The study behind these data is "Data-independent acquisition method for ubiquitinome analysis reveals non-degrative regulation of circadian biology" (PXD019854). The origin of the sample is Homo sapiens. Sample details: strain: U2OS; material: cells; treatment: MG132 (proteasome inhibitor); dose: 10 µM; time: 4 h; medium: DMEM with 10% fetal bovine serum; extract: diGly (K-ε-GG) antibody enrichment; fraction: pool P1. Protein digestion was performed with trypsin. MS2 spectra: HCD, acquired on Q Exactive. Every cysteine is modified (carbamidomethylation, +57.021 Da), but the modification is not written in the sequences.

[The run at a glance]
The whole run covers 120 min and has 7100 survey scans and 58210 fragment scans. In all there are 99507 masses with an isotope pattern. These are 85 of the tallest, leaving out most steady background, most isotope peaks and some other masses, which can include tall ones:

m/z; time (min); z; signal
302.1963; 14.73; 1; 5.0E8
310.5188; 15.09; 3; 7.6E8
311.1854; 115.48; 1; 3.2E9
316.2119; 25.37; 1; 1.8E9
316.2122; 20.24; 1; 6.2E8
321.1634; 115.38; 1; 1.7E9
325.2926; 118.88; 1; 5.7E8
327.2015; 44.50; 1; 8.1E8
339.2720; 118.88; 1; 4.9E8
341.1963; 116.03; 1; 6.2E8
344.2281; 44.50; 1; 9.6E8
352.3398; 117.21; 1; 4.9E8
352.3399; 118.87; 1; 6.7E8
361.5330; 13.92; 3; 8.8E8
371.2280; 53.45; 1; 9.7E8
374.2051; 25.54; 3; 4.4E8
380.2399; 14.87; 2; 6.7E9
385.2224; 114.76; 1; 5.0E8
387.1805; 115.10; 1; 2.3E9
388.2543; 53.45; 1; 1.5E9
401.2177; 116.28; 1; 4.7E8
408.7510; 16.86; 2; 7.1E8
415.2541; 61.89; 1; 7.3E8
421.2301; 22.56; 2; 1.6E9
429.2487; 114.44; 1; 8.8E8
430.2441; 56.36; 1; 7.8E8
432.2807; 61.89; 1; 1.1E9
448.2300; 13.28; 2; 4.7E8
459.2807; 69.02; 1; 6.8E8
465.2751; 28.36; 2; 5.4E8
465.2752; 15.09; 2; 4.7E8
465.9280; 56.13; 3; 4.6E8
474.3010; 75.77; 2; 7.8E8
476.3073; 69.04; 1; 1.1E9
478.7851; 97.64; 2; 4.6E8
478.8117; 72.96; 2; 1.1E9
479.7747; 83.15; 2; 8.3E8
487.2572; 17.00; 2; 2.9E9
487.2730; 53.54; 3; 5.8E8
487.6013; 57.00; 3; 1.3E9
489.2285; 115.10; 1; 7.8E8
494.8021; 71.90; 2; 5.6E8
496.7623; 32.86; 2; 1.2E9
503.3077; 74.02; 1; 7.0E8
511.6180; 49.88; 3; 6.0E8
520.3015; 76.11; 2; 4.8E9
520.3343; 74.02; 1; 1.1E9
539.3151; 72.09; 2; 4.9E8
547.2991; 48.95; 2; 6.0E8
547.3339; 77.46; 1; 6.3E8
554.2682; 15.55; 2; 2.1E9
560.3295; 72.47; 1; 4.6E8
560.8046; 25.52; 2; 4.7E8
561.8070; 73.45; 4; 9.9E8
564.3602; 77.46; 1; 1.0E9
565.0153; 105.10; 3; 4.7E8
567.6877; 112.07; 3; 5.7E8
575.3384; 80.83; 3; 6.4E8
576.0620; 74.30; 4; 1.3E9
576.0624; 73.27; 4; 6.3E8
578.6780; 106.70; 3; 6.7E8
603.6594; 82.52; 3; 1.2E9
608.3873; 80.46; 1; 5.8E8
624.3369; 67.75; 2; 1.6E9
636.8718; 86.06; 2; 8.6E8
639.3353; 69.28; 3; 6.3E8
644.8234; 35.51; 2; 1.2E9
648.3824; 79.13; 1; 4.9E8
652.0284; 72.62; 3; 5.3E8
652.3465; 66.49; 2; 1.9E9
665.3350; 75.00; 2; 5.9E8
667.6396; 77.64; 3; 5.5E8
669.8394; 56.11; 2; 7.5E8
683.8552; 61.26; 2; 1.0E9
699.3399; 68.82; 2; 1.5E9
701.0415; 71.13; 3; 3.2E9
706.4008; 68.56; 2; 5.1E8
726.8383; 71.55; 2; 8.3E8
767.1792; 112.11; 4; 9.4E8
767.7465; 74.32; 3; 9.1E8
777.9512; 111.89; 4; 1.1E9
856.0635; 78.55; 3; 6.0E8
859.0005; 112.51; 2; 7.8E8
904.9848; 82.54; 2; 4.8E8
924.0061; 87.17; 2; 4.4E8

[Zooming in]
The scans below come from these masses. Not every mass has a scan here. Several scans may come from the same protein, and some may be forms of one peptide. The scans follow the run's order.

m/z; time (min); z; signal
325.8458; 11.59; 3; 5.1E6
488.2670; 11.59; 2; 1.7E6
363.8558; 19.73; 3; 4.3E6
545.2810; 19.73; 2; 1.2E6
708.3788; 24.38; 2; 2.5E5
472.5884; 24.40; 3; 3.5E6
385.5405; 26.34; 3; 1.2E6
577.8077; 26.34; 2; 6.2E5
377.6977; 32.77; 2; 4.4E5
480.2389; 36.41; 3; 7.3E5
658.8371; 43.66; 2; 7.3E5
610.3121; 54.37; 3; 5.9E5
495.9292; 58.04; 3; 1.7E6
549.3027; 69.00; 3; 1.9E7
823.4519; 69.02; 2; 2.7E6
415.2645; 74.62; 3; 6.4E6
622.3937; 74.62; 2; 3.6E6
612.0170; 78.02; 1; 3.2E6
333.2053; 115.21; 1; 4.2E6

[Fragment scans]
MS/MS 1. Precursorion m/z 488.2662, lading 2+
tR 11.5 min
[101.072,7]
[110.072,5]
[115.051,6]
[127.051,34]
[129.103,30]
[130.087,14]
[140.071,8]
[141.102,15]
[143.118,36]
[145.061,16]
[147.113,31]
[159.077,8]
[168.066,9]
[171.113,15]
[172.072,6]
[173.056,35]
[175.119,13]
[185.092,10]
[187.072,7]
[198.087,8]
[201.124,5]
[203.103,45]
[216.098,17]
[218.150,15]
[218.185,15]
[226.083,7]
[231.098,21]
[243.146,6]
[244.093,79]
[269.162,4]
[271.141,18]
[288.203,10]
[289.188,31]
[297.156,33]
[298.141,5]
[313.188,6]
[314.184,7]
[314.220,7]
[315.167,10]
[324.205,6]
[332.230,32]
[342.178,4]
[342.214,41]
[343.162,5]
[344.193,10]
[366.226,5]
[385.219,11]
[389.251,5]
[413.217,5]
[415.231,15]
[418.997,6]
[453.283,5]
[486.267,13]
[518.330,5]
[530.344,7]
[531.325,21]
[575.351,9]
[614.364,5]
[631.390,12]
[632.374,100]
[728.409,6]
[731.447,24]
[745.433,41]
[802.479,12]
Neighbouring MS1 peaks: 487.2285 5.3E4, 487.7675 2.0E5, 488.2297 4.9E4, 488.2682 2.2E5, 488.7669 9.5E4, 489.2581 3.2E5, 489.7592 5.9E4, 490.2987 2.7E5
Fragment ions: 175.12 [y1] | 288.20 [y2] | 530.34 [y3] | 631.39 [y4] | 745.43 [y5] | 231.10 [b2] | 614.36 [y4-NH3] | 728.41 [y5-NH3] | 203.10 [a2]
Proposed peptide: TENTK(+114.04)LR
Confidence: 99%
Source protein: Chondroitin sulfate proteoglycan 5 (CSPG5, O95196)

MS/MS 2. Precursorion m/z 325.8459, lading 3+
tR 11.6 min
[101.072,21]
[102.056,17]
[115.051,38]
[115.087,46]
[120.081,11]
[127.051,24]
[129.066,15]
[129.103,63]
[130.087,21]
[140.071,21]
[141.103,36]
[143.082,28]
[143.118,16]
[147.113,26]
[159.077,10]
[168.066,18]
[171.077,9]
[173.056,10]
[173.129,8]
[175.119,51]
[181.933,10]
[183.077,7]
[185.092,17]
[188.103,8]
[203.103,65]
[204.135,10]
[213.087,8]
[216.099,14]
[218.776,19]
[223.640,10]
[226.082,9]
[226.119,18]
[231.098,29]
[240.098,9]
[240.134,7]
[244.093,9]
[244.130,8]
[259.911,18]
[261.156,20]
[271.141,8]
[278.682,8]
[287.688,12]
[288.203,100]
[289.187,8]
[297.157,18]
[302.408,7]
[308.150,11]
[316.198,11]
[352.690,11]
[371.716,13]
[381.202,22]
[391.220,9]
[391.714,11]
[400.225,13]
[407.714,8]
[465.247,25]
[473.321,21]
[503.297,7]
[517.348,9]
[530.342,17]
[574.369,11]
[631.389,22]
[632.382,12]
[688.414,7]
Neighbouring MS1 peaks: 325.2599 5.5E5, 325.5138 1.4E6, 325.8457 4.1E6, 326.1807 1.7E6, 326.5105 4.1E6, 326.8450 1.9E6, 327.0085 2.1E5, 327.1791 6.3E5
Same neutral mass as scan 1, in a different charge state and at about the same time. Recurring here: scan 1's b2, y1, y2, y3 and y4.
Fragment ions: 175.12 [y1] | 288.20 [y2] | 530.34 [y3] | 631.39 [y4] | 316.20 [y4^2] | 231.10 [b2] | 213.09 [b2-H2O] | 203.10 [a2] | 102.06 [immonium E]
Proposed peptide: TENTK(+114.04)LR
Confidence: 98%
Source protein: Chondroitin sulfate proteoglycan 5 (CSPG5, O95196)

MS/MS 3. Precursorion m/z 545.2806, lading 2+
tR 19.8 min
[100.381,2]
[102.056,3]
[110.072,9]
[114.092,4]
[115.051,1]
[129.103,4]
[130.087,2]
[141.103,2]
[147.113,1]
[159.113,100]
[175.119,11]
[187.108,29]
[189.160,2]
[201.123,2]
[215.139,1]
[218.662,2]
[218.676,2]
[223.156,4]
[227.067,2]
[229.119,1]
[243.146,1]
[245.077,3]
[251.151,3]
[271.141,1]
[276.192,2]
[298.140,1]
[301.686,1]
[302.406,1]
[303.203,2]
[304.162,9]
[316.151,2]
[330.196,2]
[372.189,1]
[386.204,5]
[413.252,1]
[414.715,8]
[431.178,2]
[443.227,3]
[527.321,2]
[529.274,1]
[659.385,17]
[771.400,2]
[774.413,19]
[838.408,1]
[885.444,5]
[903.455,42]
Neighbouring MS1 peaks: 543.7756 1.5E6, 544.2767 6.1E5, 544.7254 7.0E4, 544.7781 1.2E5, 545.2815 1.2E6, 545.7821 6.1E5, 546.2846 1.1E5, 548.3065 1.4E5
Fragment ions: 175.12 [y1] | 304.16 [y2] | 659.39 [y4] | 330.20 [y4^2] | 774.41 [y5] | 903.46 [y6] | 187.11 [b2] | 316.15 [b3] | 431.18 [b4] | 529.27 [y3-NH3] | 885.44 [y6-H2O] | 443.23 [y6-H2O^2] | 298.14 [b3-H2O] | 159.11 [a2] | 201.12 [internal-VE-CO] | 227.07 [internal-ED-H2O] | 229.12 [internal-VE] | 245.08 [internal-ED] | 372.19 [internal-K(+114.04)E] | 102.06 [immonium E]
Proposed peptide: SVEDLK(+114.04)ER
Confidence: 99%
Source protein: DNA methyltransferase 1-associated protein 1 (DMAP1, Q9NPF5)

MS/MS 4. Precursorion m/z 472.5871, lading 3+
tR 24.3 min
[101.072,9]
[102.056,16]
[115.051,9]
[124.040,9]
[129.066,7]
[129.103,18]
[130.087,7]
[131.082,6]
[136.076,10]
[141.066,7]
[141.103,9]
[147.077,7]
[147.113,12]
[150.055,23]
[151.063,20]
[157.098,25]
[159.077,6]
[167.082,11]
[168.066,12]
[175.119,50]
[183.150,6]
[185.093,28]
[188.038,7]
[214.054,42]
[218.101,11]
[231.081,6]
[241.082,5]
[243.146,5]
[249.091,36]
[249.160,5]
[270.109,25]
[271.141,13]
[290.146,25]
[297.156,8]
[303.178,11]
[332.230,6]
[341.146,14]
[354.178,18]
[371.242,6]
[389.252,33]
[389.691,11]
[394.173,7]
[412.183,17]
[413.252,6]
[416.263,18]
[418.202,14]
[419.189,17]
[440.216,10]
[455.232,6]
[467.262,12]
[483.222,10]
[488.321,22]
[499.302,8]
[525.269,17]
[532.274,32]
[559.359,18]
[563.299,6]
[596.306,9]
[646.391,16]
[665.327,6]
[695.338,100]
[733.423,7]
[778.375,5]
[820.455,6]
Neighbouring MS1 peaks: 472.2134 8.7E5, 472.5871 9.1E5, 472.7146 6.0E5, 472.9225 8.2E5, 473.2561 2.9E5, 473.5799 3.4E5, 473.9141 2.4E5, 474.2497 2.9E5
Fragment ions: 147.11 [y1] | 389.25 [y2] | 488.32 [y3] | 559.36 [y4] | 646.39 [y5] | 733.42 [y6] | 820.46 [y7] | 525.27 [b6] | 596.31 [b7] | 129.10 [y1-H2O] | 130.09 [y1-NH3] | 371.24 [y2-H2O] | 665.33 [b8-H2O] | 183.15 [a2]
Proposed peptide: LPGDAAASSSAVK(+114.04)K
Confidence: 99%
Source protein: RNA polymerase I-specific transcription initiation factor RRN3 (RRN3, Q9NYV6)

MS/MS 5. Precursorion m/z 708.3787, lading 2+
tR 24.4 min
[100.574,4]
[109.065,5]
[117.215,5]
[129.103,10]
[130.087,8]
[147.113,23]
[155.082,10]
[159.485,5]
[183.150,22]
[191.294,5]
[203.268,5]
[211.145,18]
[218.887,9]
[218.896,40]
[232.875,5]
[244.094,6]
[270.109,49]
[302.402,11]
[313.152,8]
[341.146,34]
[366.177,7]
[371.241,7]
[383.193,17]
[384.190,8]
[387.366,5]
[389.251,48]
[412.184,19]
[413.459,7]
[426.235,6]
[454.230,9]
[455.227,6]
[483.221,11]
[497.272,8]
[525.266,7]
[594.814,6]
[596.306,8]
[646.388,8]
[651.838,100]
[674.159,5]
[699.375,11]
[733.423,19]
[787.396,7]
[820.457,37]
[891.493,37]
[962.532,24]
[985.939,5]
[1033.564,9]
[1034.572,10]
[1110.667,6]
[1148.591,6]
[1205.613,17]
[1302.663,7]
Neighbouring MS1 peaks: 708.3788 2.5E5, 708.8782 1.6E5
Same neutral mass as scan 4, in a different charge state and at about the same time. Shared peaks include scan 4's b6, b7, y1, y2, y5, y6 and y7.
Fragment ions: 147.11 [y1] | 389.25 [y2] | 646.39 [y5] | 733.42 [y6] | 820.46 [y7] | 891.49 [y8] | 962.53 [y9] | 1033.56 [y10] | 1148.59 [y11] | 1205.61 [y12] | 1302.66 [y13] | 651.84 [y13^2] | 211.15 [b2] | 383.19 [b4] | 454.23 [b5] | 525.27 [b6] | 596.31 [b7] | 129.10 [y1-H2O] | 130.09 [y1-NH3] | 371.24 [y2-H2O] | 183.15 [a2] | 426.24 [a5] | 497.27 [a6] | 699.38 [parent-H2O^2] | 155.08 [internal-PG] | 244.09 [internal-GDA] | 270.11 [internal-PGD] | 341.15 [internal-PGDA] | 412.18 [internal-PGDAA] | 483.22 [internal-PGDAAA] | 1034.57 [y10+i]
Proposed peptide: LPGDAAASSSAVK(+114.04)K
Confidence: 99%
Source protein: RNA polymerase I-specific transcription initiation factor RRN3 (RRN3, Q9NYV6)

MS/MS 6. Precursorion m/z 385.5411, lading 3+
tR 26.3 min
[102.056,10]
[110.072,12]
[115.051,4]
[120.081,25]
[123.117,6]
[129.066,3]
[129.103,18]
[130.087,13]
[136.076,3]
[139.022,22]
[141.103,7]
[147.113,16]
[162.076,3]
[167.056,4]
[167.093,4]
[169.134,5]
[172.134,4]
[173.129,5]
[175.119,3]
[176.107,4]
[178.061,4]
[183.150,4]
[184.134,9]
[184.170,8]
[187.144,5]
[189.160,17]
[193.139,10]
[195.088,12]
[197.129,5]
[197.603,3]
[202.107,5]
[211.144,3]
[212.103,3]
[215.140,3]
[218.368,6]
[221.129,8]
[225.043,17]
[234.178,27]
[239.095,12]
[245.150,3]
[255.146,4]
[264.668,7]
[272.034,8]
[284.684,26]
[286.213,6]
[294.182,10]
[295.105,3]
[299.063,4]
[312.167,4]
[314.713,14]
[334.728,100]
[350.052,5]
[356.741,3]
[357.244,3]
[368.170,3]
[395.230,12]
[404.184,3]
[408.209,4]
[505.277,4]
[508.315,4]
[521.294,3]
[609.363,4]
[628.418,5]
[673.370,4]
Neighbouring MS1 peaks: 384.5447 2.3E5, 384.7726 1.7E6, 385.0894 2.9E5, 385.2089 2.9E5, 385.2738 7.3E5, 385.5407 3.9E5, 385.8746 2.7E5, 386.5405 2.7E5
Fragment ions: 147.11 [y1] | 294.18 [y2] | 395.23 [y3] | 508.32 [y4] | 609.36 [y5] | 129.10 [y1-H2O] | 130.09 [y1-NH3] | 312.17 [b2-H2O] | 102.06 [immonium E] | 120.08 [immonium F]
Proposed peptide: K(+114.04)SSETLTFK
Confidence: 99%
Source protein: DNA methyltransferase 1-associated protein 1 (DMAP1, Q9NPF5)

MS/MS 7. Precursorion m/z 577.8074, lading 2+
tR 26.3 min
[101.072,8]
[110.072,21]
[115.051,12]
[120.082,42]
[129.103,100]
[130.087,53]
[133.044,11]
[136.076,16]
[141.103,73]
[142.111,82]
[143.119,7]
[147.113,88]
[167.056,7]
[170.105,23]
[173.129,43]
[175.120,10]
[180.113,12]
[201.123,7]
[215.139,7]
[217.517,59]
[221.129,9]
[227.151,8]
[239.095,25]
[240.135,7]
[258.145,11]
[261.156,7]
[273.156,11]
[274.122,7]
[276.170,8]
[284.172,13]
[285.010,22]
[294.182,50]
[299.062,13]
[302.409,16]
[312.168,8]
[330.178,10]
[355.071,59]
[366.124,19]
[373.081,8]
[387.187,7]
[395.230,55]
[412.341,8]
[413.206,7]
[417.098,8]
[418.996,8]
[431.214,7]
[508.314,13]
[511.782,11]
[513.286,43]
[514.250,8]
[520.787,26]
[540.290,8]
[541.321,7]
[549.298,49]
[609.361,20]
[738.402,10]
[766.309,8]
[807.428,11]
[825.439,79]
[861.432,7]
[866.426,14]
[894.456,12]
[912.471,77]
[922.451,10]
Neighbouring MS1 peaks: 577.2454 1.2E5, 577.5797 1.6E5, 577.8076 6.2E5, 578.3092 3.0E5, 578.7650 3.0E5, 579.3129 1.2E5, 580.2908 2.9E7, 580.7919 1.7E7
Same neutral mass as scan 6, at another charge and at about the same time. Shared peaks include scan 6's y1, y2, y3, y4 and y5.
Fragment ions: 147.11 [y1] | 294.18 [y2] | 395.23 [y3] | 508.31 [y4] | 609.36 [y5] | 738.40 [y6] | 825.44 [y7] | 912.47 [y8] | 330.18 [b2] | 861.43 [b7] | 129.10 [y1-H2O] | 130.09 [y1-NH3] | 276.17 [y2-H2O] | 807.43 [y7-H2O] | 894.46 [y8-H2O] | 312.17 [b2-H2O] | 431.21 [internal-SETL] | 120.08 [immonium F]
Proposed peptide: K(+114.04)SSETLTFK
Confidence: 99%
Source protein: DNA methyltransferase 1-associated protein 1 (DMAP1, Q9NPF5)

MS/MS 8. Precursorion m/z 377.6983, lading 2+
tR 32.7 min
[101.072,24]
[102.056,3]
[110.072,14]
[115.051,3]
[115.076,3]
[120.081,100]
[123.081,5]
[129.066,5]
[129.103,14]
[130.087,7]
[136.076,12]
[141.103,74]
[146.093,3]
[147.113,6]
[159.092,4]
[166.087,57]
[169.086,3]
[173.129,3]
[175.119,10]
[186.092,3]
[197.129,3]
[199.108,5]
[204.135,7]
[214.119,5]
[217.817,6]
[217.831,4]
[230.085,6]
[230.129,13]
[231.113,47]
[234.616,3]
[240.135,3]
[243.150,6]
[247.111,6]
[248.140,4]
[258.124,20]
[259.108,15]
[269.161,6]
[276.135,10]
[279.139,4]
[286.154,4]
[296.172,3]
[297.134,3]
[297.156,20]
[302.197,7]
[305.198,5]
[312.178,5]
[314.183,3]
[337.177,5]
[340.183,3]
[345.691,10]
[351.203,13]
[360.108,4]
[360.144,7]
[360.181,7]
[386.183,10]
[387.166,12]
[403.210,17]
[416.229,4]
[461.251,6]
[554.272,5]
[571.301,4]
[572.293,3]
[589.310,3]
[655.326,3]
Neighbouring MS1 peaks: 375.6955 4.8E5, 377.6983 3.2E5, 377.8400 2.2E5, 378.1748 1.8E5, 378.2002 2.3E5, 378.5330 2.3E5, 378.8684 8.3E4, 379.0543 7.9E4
Fragment ions: no assignments
Proposed peptide: unknown

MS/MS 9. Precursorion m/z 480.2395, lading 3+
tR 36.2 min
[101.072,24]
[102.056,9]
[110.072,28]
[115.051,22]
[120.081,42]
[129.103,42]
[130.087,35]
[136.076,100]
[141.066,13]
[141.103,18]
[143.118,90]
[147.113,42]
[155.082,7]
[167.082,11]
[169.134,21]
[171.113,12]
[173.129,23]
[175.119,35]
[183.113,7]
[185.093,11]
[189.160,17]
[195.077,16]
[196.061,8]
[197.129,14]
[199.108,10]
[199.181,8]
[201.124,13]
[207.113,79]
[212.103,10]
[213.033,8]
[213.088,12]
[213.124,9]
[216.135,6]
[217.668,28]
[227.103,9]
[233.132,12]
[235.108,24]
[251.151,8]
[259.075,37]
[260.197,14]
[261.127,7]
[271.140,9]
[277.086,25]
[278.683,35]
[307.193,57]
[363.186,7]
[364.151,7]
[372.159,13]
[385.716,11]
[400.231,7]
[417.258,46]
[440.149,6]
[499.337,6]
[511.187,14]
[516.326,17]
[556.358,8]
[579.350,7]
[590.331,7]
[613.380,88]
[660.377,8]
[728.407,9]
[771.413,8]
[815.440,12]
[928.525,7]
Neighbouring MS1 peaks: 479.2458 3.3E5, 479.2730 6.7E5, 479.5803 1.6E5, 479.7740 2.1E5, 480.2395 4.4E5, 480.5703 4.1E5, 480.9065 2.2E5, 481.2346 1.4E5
Fragment ions: 175.12 [y1] | 417.26 [y2] | 516.33 [y3] | 613.38 [y4] | 307.19 [y4^2] | 728.41 [y5] | 815.44 [y6] | 928.53 [y7] | 235.11 [b2] | 364.15 [b3] | 511.19 [b4] | 400.23 [y2-NH3] | 207.11 [a2] | 440.15 [internal-YEM(+15.99)] | 102.06 [immonium E] | 136.08 [immonium Y]
Proposed peptide: AYEM(+15.99)LSDPVK(+114.04)R
Confidence: 99%
Source protein: DnaJ homolog subfamily C member 2 (DNAJC2, Q99543)

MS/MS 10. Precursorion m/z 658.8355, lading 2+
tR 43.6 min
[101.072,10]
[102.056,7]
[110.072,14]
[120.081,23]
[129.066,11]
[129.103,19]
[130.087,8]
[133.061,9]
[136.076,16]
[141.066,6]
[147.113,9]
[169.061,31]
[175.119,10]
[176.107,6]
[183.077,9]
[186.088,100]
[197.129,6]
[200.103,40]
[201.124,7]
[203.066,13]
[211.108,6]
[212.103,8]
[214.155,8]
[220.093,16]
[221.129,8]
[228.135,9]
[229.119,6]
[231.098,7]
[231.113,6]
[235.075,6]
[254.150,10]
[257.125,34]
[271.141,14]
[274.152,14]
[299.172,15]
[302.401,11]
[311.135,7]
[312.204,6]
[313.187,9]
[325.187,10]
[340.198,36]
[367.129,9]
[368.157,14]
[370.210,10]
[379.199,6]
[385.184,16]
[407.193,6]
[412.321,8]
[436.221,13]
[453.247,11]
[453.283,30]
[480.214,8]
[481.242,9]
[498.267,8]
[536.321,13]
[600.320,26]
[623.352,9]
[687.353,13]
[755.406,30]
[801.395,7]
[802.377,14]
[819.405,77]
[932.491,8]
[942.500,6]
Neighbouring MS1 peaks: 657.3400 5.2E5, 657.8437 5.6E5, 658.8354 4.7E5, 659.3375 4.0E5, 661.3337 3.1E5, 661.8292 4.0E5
Fragment ions: 133.06 [y1] | 220.09 [y2] | 367.13 [y3] | 480.21 [y4] | 819.41 [y6] | 932.49 [y7] | 186.09 [b2] | 257.13 [b3] | 385.18 [b4] | 498.27 [b5] | 203.07 [y2-NH3] | 755.41 [y6-CH4SO] | 801.40 [y6-H2O] | 802.38 [y6-NH3] | 169.06 [b2-NH3] | 368.16 [b4-NH3] | 481.24 [b5-NH3] | 313.19 [internal-AQI] | 453.28 [internal-IPK(+114.04)] | 600.32 [internal-PK(+114.04)LM(+15.99)] | 687.35 [internal-PK(+114.04)LM(+15.99)S] | 101.07 [immonium Q]
Proposed peptide: GQAQIPK(+114.04)LM(+15.99)SN
Confidence: 99%
Source protein: 5'-3' exoribonuclease 2 (XRN2, Q9H0D6)

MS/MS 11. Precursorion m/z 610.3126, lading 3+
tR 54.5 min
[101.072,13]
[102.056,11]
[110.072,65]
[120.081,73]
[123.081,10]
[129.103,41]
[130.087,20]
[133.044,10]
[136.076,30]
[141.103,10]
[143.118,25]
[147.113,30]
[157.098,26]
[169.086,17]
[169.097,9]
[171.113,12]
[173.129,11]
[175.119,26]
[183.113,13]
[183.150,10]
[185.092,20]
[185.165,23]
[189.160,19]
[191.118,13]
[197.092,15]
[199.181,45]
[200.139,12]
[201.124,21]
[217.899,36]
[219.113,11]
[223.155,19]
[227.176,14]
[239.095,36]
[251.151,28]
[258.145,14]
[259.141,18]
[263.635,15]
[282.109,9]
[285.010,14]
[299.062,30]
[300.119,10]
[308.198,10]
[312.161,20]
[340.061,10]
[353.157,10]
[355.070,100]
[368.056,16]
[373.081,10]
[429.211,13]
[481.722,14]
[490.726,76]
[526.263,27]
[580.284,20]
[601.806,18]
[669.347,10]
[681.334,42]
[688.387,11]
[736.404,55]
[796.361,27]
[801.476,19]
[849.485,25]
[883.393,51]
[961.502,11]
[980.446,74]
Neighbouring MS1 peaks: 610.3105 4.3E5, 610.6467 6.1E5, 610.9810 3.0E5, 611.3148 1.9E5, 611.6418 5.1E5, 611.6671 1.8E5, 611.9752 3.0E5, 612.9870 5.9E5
Fragment ions: 175.12 [y1] | 580.28 [y5] | 681.33 [y6] | 796.36 [y7] | 883.39 [y8] | 980.45 [y9] | 490.73 [y9^2] | 429.21 [b3] | 526.26 [b4] | 263.64 [b4^2] | 312.16 [b5^2] | 736.40 [b6] | 849.49 [b7] | 481.72 [y9-H2O^2] | 282.11 [internal-PSD-H2O] | 300.12 [internal-PSD] | 308.20 [internal-PPL] | 101.07 [immonium Q] | 136.08 [immonium Y]
Proposed peptide: K(+114.04)DAPPLLPSDTGQGYR
Confidence: 99%
Source protein: DNA methyltransferase 1-associated protein 1 (DMAP1, Q9NPF5)

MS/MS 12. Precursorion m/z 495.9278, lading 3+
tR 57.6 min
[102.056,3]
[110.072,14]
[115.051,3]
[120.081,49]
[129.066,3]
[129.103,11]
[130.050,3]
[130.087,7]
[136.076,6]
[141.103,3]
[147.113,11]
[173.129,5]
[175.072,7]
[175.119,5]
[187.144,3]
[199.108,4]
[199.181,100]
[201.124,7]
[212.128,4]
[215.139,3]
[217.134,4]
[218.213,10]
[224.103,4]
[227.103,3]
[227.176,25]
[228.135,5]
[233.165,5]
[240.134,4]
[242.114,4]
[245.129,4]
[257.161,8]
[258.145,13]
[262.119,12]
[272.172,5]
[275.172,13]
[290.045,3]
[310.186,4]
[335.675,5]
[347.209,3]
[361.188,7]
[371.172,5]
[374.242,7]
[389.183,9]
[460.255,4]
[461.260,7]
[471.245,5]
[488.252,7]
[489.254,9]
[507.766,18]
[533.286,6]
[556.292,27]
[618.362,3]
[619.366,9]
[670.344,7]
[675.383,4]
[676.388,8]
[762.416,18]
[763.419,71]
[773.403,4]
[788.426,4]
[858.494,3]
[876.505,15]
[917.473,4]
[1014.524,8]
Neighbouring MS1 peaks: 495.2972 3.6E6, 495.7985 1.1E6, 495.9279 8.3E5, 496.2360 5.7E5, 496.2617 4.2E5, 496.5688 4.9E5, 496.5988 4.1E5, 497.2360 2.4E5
Fragment ions: 175.12 [y1] | 788.43 [y5] | 917.47 [y6] | 1014.52 [y7] | 507.77 [y7^2] | 556.29 [y8^2] | 115.05 [b2] | 262.12 [b3] | 102.06 [immonium E] | 120.08 [immonium F]
Proposed peptide: GGFLPPEEIK(+114.04)ER
Confidence: 99%
Source protein: 5'-3' exoribonuclease 2 (XRN2, Q9H0D6)

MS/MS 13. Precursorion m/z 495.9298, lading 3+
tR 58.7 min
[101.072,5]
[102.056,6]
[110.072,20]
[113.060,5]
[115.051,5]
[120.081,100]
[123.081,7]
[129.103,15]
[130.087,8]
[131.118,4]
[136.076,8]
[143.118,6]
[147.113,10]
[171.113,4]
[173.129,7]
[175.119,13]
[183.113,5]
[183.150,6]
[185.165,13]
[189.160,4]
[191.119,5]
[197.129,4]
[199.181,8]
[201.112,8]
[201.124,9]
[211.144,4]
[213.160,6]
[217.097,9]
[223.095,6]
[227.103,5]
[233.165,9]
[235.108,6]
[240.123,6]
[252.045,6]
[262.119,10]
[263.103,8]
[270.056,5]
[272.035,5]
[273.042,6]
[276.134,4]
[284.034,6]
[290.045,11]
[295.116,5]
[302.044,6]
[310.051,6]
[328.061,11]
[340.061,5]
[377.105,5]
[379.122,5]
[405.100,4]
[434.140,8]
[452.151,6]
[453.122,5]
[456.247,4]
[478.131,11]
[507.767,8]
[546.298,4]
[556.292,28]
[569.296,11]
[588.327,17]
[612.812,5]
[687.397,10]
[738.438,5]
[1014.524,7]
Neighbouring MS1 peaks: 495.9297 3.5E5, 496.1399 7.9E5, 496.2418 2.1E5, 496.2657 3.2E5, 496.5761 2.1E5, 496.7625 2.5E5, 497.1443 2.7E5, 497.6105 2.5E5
Same precursor as scan 12. The peaks in common include that scan's b2, b3, y1, y7, y7^2 and y8^2.
Fragment ions: 175.12 [y1] | 546.30 [y3] | 1014.52 [y7] | 507.77 [y7^2] | 556.29 [y8^2] | 115.05 [b2] | 262.12 [b3] | 102.06 [immonium E] | 120.08 [immonium F]
Proposed peptide: GGFLPPEEIK(+114.04)ER
Confidence: 99%
Source protein: 5'-3' exoribonuclease 2 (XRN2, Q9H0D6)

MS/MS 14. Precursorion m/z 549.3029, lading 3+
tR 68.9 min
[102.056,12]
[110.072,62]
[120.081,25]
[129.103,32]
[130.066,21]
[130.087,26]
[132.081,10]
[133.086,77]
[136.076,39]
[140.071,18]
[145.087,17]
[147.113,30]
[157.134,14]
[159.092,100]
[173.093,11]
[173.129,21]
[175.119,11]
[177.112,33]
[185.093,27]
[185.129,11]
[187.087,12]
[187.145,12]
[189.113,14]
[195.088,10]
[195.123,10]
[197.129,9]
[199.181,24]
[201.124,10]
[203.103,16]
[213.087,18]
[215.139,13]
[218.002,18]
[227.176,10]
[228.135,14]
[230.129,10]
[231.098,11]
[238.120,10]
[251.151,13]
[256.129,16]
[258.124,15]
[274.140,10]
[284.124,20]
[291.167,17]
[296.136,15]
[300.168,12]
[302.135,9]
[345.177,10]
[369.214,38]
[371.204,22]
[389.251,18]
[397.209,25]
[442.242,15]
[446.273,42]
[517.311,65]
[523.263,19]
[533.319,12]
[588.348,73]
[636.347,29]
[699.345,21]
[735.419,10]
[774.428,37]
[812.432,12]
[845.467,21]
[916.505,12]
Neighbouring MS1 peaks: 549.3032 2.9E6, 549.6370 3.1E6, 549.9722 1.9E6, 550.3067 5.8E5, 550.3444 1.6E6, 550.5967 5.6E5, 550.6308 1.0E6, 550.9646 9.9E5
Fragment ions: 147.11 [y1] | 389.25 [y2] | 446.27 [y3] | 517.31 [y4] | 588.35 [y5] | 774.43 [y6] | 845.47 [y7] | 916.51 [y8] | 231.10 [b2] | 302.14 [b3] | 129.10 [y1-H2O] | 130.09 [y1-NH3] | 213.09 [b2-H2O] | 284.12 [b3-H2O] | 397.21 [b4-H2O] | 102.06 [a1] | 203.10 [a2] | 274.14 [a3] | 345.18 [internal-TTAA] | 371.20 [internal-AGK(+114.04)] | 442.24 [internal-AAGK(+114.04)] | 159.09 [immonium W]
Proposed peptide: ETALLTTAAWAAGK(+114.04)K
Confidence: 99%
Source protein: Scavenger receptor cysteine-rich domain-containing group B protein (SSC4D, Q8WTU2)

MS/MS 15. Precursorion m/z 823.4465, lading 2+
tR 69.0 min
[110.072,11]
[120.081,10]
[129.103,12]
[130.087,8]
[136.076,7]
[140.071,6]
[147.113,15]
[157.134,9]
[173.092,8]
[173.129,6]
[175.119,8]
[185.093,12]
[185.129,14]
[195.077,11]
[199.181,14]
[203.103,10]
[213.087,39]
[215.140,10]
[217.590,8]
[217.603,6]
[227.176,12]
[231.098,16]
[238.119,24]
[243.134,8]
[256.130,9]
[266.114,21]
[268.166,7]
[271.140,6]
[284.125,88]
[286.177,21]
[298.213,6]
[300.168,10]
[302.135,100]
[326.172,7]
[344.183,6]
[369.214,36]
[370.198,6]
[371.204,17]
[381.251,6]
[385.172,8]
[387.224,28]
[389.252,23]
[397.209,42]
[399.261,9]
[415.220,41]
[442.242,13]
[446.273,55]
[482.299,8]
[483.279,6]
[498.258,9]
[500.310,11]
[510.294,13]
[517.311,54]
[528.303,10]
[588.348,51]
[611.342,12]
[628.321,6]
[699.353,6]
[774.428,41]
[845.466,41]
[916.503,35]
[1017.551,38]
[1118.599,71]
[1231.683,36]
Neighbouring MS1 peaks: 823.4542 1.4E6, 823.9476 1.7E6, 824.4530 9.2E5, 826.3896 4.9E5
Same neutral mass as scan 14, in a different charge state and at about the same time. The peaks in common include that scan's y1, y2, y3, y4, y5, y6, y7 and y8.
Fragment ions: 147.11 [y1] | 389.25 [y2] | 446.27 [y3] | 517.31 [y4] | 588.35 [y5] | 774.43 [y6] | 845.47 [y7] | 916.50 [y8] | 1017.55 [y9] | 1118.60 [y10] | 1231.68 [y11] | 231.10 [b2] | 302.14 [b3] | 415.22 [b4] | 528.30 [b5] | 129.10 [y1-H2O] | 130.09 [y1-NH3] | 213.09 [b2-H2O] | 284.13 [b3-H2O] | 397.21 [b4-H2O] | 510.29 [b5-H2O] | 611.34 [b6-H2O] | 203.10 [a2] | 387.22 [a4] | 500.31 [a5] | 157.13 [internal-AL-CO] | 173.09 [internal-TA] | 185.13 [internal-AL] | 199.18 [internal-LL-CO] | 215.14 [internal-LT] | 227.18 [internal-LL] | 268.17 [internal-TAL-H2O] | 286.18 [internal-TAL] | 298.21 [internal-ALL] | 300.17 [internal-GK(+114.04)] | 371.20 [internal-AGK(+114.04)] | 399.26 [internal-TALL] | 442.24 [internal-AAGK(+114.04)]
Proposed peptide: ETALLTTAAWAAGK(+114.04)K
Confidence: 99%
Source protein: Scavenger receptor cysteine-rich domain-containing group B protein (SSC4D, Q8WTU2)

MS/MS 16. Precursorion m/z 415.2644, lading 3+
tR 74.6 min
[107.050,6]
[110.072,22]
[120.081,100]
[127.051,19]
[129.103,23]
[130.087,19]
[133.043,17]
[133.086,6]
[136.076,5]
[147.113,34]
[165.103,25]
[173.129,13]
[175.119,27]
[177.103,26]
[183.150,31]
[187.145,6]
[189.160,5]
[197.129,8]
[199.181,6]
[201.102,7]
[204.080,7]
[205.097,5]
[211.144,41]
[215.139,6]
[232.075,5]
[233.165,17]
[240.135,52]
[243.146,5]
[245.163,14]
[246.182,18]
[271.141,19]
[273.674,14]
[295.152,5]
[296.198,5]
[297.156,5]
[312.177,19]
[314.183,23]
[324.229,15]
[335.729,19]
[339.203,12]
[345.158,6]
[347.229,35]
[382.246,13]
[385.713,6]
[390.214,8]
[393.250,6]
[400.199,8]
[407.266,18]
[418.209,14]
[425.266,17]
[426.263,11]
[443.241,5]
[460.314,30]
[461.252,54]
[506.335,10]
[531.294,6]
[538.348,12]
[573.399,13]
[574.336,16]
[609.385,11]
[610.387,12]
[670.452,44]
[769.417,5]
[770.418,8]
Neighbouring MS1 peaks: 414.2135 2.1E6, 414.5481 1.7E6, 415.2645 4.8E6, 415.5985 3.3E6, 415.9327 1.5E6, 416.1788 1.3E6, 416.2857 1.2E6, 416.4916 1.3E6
Fragment ions: 147.11 [y1] | 246.18 [y2] | 347.23 [y3] | 460.31 [y4] | 573.40 [y5] | 670.45 [y6] | 335.73 [y6^2] | 314.18 [b2] | 461.25 [b3] | 574.34 [b4] | 129.10 [y1-H2O] | 130.09 [y1-NH3] | 297.16 [b2-NH3] | 443.24 [b3-H2O] | 324.23 [internal-IPL] | 120.08 [immonium F]
Proposed peptide: AK(+114.04)FIPLITVK
Confidence: 99%
Source protein: RNA polymerase I-specific transcription initiation factor RRN3 (RRN3, Q9NYV6)

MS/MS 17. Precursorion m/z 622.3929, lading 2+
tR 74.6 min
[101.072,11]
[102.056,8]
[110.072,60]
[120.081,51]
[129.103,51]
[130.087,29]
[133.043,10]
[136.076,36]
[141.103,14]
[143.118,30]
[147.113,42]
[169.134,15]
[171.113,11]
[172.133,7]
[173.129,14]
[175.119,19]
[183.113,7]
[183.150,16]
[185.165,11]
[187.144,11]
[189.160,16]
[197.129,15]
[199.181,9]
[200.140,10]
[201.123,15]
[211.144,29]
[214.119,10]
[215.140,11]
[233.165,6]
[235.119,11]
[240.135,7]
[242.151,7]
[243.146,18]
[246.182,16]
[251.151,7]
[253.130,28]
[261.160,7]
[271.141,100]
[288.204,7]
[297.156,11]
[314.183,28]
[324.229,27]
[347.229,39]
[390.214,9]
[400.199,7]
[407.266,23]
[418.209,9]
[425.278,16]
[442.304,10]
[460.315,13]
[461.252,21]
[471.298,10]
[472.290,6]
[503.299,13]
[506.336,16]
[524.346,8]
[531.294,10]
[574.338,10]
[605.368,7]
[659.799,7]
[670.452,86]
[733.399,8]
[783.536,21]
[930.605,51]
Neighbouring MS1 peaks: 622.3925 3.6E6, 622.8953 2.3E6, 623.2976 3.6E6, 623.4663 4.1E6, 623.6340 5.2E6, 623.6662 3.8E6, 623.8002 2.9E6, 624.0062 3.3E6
Same neutral mass as scan 16, in a different charge state and at about the same time. Shared peaks include that scan's b2, b3, b4, y1, y2, y3, y4 and y6.
Fragment ions: 147.11 [y1] | 246.18 [y2] | 347.23 [y3] | 460.32 [y4] | 670.45 [y6] | 783.54 [y7] | 930.61 [y8] | 314.18 [b2] | 461.25 [b3] | 574.34 [b4] | 129.10 [y1-H2O] | 130.09 [y1-NH3] | 442.30 [y4-H2O] | 297.16 [b2-NH3] | 324.23 [internal-IPL] | 425.28 [internal-PLIT] | 471.30 [internal-FIPL] | 503.30 [internal-K(+114.04)FI] | 524.35 [internal-PLITV] | 120.08 [immonium F]
Proposed peptide: AK(+114.04)FIPLITVK
Confidence: 99%
Source protein: RNA polymerase I-specific transcription initiation factor RRN3 (RRN3, Q9NYV6)

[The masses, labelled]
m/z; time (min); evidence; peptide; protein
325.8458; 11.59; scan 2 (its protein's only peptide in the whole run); TENTK(+114.04)LR; CSPG5 (rests on one peptide)
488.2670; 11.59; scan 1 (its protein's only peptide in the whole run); TENTK(+114.04)LR; CSPG5 (rests on one peptide)
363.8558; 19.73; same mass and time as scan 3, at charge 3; SVEDLK(+114.04)ER; DMAP1
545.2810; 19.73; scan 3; SVEDLK(+114.04)ER; DMAP1
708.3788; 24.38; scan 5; LPGDAAASSSAVK(+114.04)K; RRN3
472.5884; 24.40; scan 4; LPGDAAASSSAVK(+114.04)K; RRN3
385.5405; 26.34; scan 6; K(+114.04)SSETLTFK; DMAP1
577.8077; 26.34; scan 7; K(+114.04)SSETLTFK; DMAP1
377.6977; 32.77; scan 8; not assigned; -
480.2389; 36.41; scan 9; AYEM(+15.99)LSDPVK(+114.04)R; DNAJC2
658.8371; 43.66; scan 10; GQAQIPK(+114.04)LM(+15.99)SN; XRN2
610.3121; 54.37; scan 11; K(+114.04)DAPPLLPSDTGQGYR; DMAP1
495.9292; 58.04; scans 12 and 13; GGFLPPEEIK(+114.04)ER; XRN2
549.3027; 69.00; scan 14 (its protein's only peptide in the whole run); ETALLTTAAWAAGK(+114.04)K; SSC4D (rests on one peptide)
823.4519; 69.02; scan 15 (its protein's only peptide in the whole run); ETALLTTAAWAAGK(+114.04)K; SSC4D (rests on one peptide)
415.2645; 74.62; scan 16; AK(+114.04)FIPLITVK; RRN3
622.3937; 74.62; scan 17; AK(+114.04)FIPLITVK; RRN3
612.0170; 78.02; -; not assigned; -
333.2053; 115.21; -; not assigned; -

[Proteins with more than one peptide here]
- Scans 3, 6, 7 and 11: 3 peptides of DNA methyltransferase 1-associated protein 1 (DMAP1, Q9NPF5). These scans cover residues 40-48, 66-81 and 187-194 of its 467 residues.
- Scans 4, 5, 16 and 17: 2 peptides of RNA polymerase I-specific transcription initiation factor RRN3 (RRN3, Q9NYV6). These scans cover residues 10-23 and 414-423 of its 651 residues.
- Scans 10, 12 and 13: 2 peptides of 5'-3' exoribonuclease 2 (XRN2, Q9H0D6). These scans cover residues 143-154 and 852-862 of its 950 residues.